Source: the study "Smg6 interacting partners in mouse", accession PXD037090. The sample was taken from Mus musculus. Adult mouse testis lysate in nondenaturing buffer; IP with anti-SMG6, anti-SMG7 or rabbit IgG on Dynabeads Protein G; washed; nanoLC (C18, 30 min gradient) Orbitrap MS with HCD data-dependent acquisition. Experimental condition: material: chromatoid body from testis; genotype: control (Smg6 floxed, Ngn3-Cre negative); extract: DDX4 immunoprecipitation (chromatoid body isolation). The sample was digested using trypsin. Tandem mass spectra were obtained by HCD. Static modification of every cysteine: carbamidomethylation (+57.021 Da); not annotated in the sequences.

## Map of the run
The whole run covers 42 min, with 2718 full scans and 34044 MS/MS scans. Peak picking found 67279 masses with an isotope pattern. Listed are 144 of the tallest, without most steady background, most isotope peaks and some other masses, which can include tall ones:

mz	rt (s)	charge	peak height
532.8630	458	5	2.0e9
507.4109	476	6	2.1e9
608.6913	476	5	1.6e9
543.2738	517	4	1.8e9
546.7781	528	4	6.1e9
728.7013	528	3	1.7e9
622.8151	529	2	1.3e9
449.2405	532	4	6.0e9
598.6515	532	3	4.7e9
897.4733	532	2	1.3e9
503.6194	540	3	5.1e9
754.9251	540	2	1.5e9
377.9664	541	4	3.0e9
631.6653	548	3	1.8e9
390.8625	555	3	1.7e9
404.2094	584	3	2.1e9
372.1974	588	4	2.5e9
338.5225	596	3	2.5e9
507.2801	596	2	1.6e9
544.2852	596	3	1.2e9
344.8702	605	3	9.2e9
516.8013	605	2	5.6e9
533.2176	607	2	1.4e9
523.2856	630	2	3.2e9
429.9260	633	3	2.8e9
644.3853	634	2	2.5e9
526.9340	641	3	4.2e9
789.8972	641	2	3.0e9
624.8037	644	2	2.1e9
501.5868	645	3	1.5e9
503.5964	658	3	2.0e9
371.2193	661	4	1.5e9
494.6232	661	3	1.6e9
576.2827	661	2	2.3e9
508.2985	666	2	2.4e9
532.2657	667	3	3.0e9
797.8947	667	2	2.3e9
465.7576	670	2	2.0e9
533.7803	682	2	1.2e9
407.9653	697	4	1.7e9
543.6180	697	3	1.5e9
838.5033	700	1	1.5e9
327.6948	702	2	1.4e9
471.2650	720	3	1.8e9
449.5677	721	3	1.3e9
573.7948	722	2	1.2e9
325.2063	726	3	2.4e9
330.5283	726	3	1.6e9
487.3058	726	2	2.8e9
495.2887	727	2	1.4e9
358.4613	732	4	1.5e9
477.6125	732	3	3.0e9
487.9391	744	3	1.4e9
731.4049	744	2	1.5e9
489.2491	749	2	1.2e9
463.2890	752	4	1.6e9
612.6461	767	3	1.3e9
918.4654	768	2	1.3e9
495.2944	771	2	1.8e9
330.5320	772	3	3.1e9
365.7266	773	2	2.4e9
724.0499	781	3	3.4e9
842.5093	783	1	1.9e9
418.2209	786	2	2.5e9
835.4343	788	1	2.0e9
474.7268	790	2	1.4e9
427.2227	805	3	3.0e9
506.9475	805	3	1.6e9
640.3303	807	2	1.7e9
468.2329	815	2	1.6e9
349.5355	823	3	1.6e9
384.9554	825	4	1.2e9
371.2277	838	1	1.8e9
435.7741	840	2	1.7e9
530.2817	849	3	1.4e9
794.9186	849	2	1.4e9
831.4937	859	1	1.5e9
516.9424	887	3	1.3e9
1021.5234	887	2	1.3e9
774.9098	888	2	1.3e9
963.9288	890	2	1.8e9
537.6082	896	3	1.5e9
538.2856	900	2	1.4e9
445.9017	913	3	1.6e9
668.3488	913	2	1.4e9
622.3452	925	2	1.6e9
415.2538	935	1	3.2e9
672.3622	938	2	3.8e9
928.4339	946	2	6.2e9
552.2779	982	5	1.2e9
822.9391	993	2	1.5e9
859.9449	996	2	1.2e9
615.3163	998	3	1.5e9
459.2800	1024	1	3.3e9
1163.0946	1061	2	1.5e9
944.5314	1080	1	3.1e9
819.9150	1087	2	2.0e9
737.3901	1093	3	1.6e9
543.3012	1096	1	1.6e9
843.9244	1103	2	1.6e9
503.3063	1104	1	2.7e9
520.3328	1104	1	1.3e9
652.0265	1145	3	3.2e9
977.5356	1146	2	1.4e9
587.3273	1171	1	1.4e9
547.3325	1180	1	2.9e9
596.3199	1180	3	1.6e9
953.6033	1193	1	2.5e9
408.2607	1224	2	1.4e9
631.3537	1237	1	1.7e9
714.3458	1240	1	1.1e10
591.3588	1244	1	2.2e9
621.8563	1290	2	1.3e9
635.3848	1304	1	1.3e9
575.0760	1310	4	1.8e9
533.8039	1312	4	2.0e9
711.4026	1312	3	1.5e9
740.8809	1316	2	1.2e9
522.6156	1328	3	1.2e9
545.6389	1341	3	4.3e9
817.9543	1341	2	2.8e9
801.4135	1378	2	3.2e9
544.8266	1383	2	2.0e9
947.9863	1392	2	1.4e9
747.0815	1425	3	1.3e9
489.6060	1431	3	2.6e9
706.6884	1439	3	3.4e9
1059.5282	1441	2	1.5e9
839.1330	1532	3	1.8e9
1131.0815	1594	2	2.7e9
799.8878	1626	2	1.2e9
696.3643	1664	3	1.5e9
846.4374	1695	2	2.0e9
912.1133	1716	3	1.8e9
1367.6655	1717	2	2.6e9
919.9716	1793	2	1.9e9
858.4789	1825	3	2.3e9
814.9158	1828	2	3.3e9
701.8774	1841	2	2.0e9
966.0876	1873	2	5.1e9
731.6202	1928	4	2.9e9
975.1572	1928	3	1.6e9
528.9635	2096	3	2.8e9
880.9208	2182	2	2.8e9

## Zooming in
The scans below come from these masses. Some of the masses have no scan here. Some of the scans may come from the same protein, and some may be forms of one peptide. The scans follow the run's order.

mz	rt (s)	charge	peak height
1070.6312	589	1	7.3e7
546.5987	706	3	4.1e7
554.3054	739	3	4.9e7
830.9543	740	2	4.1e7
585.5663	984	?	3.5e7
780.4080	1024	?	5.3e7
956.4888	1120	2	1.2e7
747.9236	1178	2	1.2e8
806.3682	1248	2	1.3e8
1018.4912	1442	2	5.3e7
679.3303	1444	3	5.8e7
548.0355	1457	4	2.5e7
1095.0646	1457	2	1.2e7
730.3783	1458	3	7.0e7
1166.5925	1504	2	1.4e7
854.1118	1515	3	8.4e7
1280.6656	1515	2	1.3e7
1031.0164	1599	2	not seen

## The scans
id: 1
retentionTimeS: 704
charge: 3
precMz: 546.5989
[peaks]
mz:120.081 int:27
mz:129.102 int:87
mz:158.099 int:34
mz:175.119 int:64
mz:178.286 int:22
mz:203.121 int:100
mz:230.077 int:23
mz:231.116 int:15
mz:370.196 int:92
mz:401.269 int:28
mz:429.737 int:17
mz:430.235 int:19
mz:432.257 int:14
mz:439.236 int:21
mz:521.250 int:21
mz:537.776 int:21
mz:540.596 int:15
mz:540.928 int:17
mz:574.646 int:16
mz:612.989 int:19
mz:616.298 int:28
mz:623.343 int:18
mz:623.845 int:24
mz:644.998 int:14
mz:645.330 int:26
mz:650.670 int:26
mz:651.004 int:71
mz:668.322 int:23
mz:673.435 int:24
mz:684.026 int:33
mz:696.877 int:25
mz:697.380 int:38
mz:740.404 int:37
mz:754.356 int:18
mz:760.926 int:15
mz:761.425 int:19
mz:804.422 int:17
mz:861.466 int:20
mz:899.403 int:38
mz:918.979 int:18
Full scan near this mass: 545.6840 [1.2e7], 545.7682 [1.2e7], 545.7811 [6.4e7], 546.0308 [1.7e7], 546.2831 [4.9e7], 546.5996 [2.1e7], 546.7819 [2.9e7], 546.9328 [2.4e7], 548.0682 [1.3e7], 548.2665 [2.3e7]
Annotated peaks:
175.119: y1 +R
521.250: y4 +NMT
668.322: y5 +F
899.403: y8 +GSS
370.196: b6^2+
616.298: b11^2+
754.356: y13-NH3^2+
540.596: prec-H2O^3+
540.928: prec-NH3^3+
120.081: immonium F
Top hit: (ac)-ATRRPDGSSFNMTR [90%]
From: Fructose-bisphosphate aldolase (Aldoa, A6ZI44)

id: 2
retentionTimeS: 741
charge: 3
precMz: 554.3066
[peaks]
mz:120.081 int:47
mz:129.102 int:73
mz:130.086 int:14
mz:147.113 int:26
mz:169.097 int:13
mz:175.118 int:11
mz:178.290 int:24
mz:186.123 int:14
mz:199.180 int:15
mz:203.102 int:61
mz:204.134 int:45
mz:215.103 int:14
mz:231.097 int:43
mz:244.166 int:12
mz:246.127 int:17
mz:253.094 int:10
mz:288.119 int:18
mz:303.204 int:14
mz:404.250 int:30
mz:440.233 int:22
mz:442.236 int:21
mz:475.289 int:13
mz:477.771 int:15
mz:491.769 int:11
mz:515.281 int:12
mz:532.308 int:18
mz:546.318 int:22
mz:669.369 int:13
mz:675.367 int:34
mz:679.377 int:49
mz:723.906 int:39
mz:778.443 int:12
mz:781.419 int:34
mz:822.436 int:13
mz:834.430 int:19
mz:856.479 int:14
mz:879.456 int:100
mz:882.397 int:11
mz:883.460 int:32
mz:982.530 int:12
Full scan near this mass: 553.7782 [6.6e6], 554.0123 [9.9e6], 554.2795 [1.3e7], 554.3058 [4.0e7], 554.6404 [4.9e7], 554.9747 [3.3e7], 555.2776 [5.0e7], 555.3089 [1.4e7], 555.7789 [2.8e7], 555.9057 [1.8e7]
Annotated peaks:
147.113: y1 +K
204.134: y2 +G
303.204: y3 +V
404.250: y4 +T
532.308: y5 +Q
679.377: y6 +F
778.443: y7 +V
723.906: y13^2+
781.419: y14^2+ +D
215.103: b2 +VD
883.460: b8
442.236: b8^2+
982.530: b9 +V
491.769: b9^2+
129.102: y1-H2O
130.086: y1-NH3
186.123: y2-H2O
515.281: y5-NH3
288.119: int SEA
120.081: immonium F
Top hit: VDKRPSEAVFQTVGK [99%]
From: Tudor domain-containing protein 6 (Tdrd6, P61407)

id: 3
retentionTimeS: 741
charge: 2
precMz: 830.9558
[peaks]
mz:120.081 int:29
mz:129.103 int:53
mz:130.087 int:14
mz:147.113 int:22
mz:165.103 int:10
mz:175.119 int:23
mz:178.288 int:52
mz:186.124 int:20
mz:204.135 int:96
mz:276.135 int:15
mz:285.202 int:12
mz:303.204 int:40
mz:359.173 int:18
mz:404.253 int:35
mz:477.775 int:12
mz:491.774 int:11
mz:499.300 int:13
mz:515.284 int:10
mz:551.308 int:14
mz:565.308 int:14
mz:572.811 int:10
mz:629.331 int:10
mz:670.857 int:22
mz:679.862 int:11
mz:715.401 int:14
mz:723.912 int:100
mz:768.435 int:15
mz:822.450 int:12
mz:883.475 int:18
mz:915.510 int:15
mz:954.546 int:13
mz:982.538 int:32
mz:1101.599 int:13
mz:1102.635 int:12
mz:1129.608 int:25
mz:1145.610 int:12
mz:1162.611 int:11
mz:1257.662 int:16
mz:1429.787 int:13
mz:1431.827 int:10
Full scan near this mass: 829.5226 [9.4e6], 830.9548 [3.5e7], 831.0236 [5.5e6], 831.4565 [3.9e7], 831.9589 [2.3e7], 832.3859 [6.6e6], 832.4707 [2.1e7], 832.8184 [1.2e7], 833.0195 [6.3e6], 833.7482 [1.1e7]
The same neutral mass as scan 2, in a different charge state and at about the same time. Recurring here: that scan's b8, b9, b9^2+, y1, y2, y3, y4 and y13^2+.
Annotated peaks:
147.113: y1 +K
204.135: y2 +G
303.204: y3 +V
404.253: y4 +T
1162.611: y11
723.912: y13^2+ +KR
499.300: b4
883.475: b8
982.538: b9 +V
491.774: b9^2+
1129.608: b10 +F
565.308: b10^2+
1257.662: b11 +Q
629.331: b11^2+
679.862: b12^2+ +T
129.103: y1-H2O
130.087: y1-NH3
186.124: y2-H2O
515.284: y5-NH3
1145.610: y11-NH3
572.811: y11-H2O^2+
1429.787: y13-NH3
715.401: y13-NH3^2+
670.857: b12-H2O^2+
954.546: a9
822.450: prec-NH3^2+
276.135: int FQ
120.081: immonium F
Top hit: VDKRPSEAVFQTVGK [99%]
From: Tudor domain-containing protein 6 (Tdrd6, P61407)

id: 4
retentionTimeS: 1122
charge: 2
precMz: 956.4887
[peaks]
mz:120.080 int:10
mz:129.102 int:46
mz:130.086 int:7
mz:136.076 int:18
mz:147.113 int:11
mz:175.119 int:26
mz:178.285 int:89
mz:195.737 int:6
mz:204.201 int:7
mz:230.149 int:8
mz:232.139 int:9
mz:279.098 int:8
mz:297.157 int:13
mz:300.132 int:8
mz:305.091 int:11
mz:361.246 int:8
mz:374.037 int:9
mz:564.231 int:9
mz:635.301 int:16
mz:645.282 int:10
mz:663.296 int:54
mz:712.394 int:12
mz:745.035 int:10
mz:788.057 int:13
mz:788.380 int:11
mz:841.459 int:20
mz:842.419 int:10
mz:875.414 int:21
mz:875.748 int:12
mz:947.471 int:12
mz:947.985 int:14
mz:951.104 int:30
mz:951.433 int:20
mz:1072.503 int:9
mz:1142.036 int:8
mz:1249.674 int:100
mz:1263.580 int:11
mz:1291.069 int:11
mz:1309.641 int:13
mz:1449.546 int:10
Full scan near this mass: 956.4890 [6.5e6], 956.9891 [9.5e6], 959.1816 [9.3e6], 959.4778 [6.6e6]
Annotated peaks:
147.113: y1 +K
361.246: y3 +TL
712.394: y6 +STY
1249.674: y11
564.231: b5
663.296: b6 +V
129.102: y1-H2O
130.086: y1-NH3
645.282: b6-H2O
635.301: b12-H2O^2+
947.471: prec-H2O^2+
947.985: prec-NH3^2+
297.157: int PAQ
305.091: int CGS
136.076: immonium Y
Top hit: KCGSMVPAQLQSTYTLK [90%]
From: Tudor domain-containing protein 6 (Tdrd6, P61407)

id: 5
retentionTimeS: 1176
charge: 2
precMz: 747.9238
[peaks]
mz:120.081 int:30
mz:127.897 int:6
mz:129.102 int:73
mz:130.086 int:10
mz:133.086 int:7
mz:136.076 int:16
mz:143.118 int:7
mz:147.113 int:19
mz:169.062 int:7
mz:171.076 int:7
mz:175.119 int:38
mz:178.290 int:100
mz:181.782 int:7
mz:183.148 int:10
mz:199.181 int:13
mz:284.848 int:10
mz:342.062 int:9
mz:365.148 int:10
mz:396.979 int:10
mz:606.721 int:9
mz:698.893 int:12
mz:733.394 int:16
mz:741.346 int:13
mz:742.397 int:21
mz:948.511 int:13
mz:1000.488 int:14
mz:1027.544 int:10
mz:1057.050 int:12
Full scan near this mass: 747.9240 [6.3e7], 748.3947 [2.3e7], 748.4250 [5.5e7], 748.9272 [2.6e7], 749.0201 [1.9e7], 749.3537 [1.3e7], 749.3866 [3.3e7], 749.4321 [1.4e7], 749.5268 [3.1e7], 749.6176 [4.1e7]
Annotated peaks: none
Top hit: unknown

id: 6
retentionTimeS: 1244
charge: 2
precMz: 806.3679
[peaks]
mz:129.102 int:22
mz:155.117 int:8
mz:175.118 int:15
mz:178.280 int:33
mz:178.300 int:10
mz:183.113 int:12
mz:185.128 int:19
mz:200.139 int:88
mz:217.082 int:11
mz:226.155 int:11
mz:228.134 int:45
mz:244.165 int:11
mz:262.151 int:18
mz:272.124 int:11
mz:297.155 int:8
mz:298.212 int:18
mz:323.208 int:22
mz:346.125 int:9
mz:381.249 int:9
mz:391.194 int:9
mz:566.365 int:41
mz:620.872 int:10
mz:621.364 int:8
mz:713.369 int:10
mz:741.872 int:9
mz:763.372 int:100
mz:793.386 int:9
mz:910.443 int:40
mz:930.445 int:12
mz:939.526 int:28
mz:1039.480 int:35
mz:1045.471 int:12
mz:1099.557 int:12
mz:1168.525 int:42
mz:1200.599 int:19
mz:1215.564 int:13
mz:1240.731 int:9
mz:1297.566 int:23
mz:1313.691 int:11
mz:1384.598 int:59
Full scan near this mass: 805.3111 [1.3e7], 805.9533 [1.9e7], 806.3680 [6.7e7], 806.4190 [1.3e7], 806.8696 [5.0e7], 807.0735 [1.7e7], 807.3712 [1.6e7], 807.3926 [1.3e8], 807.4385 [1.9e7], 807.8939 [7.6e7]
Annotated peaks:
175.118: y1 +R
262.151: y2 +S
391.194: y3 +E
763.372: y6 +PQF
910.443: y7 +F
1039.480: y8 +E
1168.525: y9 +E
1297.566: y10 +E
1384.598: y11 +S
228.134: b2 +NL
297.155: b3-H2O
200.139: a2
217.082: int SE
346.125: int SEE
Top hit: NLSEEEFPQFESR [99%]
From: Tudor domain-containing protein 6 (Tdrd6, P61407)

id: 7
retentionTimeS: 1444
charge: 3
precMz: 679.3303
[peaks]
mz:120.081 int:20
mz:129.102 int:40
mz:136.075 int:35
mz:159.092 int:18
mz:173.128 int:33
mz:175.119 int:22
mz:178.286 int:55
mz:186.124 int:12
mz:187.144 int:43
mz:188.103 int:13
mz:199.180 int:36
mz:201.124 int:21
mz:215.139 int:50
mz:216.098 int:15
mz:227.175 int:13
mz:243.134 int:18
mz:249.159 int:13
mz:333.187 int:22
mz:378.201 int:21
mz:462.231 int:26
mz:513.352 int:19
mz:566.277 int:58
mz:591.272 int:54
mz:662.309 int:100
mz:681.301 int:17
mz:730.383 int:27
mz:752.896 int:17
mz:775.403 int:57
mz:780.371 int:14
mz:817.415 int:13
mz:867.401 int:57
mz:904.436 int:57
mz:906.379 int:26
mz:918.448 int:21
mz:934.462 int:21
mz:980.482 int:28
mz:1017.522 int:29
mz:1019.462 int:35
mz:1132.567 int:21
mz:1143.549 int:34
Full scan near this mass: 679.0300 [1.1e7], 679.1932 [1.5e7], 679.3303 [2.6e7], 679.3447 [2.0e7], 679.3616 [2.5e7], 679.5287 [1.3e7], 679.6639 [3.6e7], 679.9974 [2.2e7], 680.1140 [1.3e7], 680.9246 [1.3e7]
Annotated peaks:
175.119: y1 +R
333.187: y3 +GT
462.231: y4 +E
591.272: y5 +E
662.309: y6 +A
904.436: y8 +EL
1017.522: y9 +L
216.098: b2 +NT
906.379: b7
1019.462: b8 +I
188.103: a2
199.180: int IL-CO
215.139: int EI-CO
227.175: int IL
243.134: int EI
159.092: immonium W
Top hit: NTWSKCEILELAEEGTR [99%]
From: Tudor domain-containing protein 6 (Tdrd6, P61407)

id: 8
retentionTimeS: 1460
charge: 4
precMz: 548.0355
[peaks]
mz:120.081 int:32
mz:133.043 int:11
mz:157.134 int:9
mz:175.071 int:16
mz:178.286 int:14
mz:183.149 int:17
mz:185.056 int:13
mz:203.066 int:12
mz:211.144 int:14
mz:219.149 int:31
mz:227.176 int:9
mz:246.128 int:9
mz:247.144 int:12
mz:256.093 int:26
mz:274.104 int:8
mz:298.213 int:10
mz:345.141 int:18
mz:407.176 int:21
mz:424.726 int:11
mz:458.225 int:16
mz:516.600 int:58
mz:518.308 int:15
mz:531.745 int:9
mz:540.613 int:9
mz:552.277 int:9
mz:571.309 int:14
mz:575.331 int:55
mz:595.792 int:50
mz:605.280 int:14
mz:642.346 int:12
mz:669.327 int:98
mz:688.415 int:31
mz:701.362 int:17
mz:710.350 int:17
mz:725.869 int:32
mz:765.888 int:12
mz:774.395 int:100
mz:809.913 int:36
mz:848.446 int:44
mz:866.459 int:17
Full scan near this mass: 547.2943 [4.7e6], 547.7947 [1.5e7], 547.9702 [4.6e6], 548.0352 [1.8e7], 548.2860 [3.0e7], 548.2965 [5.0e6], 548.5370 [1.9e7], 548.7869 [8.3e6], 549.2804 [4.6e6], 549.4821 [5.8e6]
Annotated peaks:
552.277: y9^2+
595.792: y10^2+ +S
669.327: y11^2+ +F
725.869: y12^2+ +L
774.395: y13^2+ +P
516.600: y13^3+
809.913: y14^2+ +A
866.459: y15^2+ +L
203.066: b2 +DS
274.104: b3 +A
345.141: b4 +A
458.225: b5 +L
571.309: b6 +L
642.346: b7 +A
765.888: y13-NH3^2+
185.056: b2-H2O
256.093: b3-H2O
175.071: a2
183.149: int PL-CO
211.144: int PL
227.176: int LL
298.213: int ALL
120.081: immonium F
Top hit: DSAALLAPLFSEEEAREGRK [99%]
From: Tudor domain-containing protein 6 (Tdrd6, P61407)

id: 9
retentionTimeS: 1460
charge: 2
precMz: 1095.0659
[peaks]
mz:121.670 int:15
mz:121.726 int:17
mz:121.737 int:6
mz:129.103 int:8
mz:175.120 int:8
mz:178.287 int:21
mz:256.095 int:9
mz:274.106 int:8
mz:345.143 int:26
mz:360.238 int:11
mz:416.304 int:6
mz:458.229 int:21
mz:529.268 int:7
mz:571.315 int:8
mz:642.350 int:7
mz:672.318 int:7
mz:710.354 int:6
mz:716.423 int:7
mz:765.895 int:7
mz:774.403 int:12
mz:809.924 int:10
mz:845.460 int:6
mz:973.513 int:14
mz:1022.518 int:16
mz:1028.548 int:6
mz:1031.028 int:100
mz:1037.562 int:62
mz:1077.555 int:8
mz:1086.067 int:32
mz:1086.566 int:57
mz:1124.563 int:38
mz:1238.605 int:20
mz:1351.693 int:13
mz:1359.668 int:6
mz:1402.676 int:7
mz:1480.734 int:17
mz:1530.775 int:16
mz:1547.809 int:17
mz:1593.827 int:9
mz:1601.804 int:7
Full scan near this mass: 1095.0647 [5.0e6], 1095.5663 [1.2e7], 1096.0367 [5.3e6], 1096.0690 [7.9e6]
The same neutral mass as scan 8, in a different charge state and at about the same time. Recurring here: that scan's b3, b4, b5, b6, b7, y13^2+ and y14^2+.
Annotated peaks:
360.238: y3 +GRK
716.423: y6 +ARE
845.460: y7 +E
1547.809: y13
774.403: y13^2+
809.924: y14^2+ +A
1037.562: y19^2+
274.106: b3 +DSA
345.143: b4 +A
458.229: b5 +L
571.315: b6 +L
642.350: b7 +A
129.103: y1-H2O
1530.775: y13-NH3
765.895: y13-NH3^2+
1601.804: y14-NH3
1028.548: y19-H2O^2+
256.095: b3-H2O
1086.067: prec-H2O^2+
1086.566: prec-NH3^2+
Top hit: DSAALLAPLFSEEEAREGRK [99%]
From: Tudor domain-containing protein 6 (Tdrd6, P61407)

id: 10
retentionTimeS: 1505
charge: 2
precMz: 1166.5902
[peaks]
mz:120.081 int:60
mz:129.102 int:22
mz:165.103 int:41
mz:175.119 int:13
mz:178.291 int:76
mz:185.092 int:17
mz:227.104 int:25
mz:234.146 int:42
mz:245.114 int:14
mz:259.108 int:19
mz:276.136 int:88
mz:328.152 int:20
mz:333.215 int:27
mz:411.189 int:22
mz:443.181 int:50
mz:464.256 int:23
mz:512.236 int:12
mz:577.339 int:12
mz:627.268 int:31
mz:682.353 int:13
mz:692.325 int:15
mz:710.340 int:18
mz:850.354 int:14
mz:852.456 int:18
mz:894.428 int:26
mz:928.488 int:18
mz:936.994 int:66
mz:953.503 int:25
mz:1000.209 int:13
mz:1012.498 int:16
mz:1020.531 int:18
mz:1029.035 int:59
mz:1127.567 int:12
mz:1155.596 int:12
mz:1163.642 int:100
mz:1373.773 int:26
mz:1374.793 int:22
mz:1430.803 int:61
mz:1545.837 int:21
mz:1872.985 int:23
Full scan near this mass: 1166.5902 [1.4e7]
Annotated peaks:
234.146: y2 +SK
333.215: y3 +V
464.256: y4 +M
577.339: y5 +L
852.456: y8 +SST
953.503: y9 +T
1163.642: y11 +PL
1373.773: y13 +PL
1430.803: y14 +G
1545.837: y15 +D
1872.985: y18 +PET
936.994: y18^2+
1029.035: y20^2+ +PS
276.136: b2 +FQ
129.102: y1-H2O
928.488: y18-NH3^2+
1020.531: y20-NH3^2+
259.108: b2-NH3
185.092: int PS
227.104: int PE
328.152: int PET
411.189: int PSPE
443.181: int PETD
512.236: int PSPET
627.268: int PSPETD
120.081: immonium F
Top hit: FQPSPETDGPLPLTSSTLMVSK [99%]
From: Actin-like protein 9 (Actl9, Q8CG27)

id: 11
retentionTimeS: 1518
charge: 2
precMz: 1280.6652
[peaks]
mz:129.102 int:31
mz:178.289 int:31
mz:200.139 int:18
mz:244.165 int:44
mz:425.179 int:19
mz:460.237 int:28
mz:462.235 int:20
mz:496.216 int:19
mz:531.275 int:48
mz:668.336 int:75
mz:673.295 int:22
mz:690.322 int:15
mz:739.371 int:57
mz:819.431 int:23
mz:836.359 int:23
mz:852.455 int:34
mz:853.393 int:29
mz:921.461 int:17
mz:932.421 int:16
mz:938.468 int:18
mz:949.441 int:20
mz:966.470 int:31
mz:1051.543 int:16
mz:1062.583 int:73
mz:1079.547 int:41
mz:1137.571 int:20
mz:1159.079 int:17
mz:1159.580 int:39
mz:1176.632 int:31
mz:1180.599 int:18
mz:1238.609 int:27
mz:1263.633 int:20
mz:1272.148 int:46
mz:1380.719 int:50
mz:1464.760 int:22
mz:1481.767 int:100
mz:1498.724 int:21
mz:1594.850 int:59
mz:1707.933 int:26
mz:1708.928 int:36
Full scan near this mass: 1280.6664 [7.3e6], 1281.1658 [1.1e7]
Annotated peaks:
244.165: y2 +PK
460.237: y4 +SE
531.275: y5 +A
668.336: y6 +H
739.371: y7 +A
852.455: y8 +L
1062.583: y10 +PI
1176.632: y11 +N
1380.719: y13 +GF
1481.767: y14 +T
1594.850: y15 +I
1707.933: y16 +L
200.139: b2 +AK
462.235: b4 +FD
690.322: b6 +NN
966.470: b8 +YL
1079.547: b9 +I
1180.599: b10 +T
1498.724: b13 +GFN
1159.079: b21^2+
129.102: y1-H2O
673.295: b6-NH3
836.359: b7-NH3
949.441: b8-NH3
938.468: a8
1272.148: prec-NH3^2+
425.179: int HASE
1159.580: b21^2+ iso1
1708.928: y16 iso1
Top hit: AKFDNNYLITGFNPILAHASEPK [99%]
From: Tudor domain-containing protein 6 (Tdrd6, P61407)

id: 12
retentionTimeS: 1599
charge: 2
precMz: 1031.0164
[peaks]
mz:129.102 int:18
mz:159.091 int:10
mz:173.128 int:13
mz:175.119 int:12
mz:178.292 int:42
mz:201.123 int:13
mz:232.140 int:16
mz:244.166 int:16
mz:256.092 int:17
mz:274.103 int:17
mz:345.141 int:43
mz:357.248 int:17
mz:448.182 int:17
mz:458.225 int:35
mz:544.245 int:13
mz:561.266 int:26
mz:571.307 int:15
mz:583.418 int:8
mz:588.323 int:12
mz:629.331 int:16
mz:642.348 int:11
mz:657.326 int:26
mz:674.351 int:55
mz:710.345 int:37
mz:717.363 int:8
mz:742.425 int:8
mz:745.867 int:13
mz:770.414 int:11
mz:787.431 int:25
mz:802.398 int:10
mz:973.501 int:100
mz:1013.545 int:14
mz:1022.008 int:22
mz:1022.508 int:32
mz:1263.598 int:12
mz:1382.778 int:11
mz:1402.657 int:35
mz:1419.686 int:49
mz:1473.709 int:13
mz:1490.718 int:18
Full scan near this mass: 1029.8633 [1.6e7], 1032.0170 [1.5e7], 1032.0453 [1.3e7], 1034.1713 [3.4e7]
Relative to scan 8, the neutral mass is about 128.09 Da lighter. Shared peaks include scan 8's b3, b4, b5, b6 and b7. Moved by the same mass, divided by the ion's charge: that scan's y13^2+ to 710.345 (y12^2+ here), y14^2+ to 745.867 (y13^2+ here), y15^2+ to 802.398 (y14^2+ here).
Annotated peaks:
175.119: y1 +R
232.140: y2 +G
588.323: y5 +ARE
717.363: y6 +E
1419.686: y12
710.345: y12^2+
1490.718: y13 +A
745.867: y13^2+
802.398: y14^2+ +L
973.501: y18^2+
274.103: b3 +DSA
345.141: b4 +A
458.225: b5 +L
571.307: b6 +L
642.348: b7 +A
1473.709: b14
1402.657: y12-NH3
256.092: b3-H2O
1022.008: prec-H2O^2+
1022.508: prec-NH3^2+
Top hit: DSAALLAPLFSEEEAREGR [99%]
From: Tudor domain-containing protein 6 (Tdrd6, P61407)

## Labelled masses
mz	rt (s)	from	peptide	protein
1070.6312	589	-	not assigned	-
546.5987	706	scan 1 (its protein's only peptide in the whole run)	(ac)-ATRRPDGSSFNMTR	Aldoa (rests on one peptide)
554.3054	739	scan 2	VDKRPSEAVFQTVGK	Tdrd6
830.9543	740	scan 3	VDKRPSEAVFQTVGK	Tdrd6
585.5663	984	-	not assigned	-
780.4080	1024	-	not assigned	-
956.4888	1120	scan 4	KCGSMVPAQLQSTYTLK	Tdrd6
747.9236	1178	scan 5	not assigned	-
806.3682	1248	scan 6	NLSEEEFPQFESR	Tdrd6
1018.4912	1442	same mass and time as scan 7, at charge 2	NTWSKCEILELAEEGTR	Tdrd6
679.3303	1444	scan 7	NTWSKCEILELAEEGTR	Tdrd6
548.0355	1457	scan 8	DSAALLAPLFSEEEAREGRK	Tdrd6
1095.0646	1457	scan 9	DSAALLAPLFSEEEAREGRK	Tdrd6
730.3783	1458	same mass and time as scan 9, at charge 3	DSAALLAPLFSEEEAREGRK	Tdrd6
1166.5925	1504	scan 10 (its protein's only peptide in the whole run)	FQPSPETDGPLPLTSSTLMVSK	Actl9 (rests on one peptide)
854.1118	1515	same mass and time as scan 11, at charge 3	AKFDNNYLITGFNPILAHASEPK	Tdrd6
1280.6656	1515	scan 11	AKFDNNYLITGFNPILAHASEPK	Tdrd6
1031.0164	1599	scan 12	DSAALLAPLFSEEEAREGR	Tdrd6

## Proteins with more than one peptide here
- Scans 2, 3, 4, 6, 7, 8, 9, 11 and 12: 7 peptides of Tudor domain-containing protein 6 (Tdrd6, P61407). These scans cover residues 1807-1829, 1978-2026, 2042-2058 and 2082-2096 of its 2134 residues.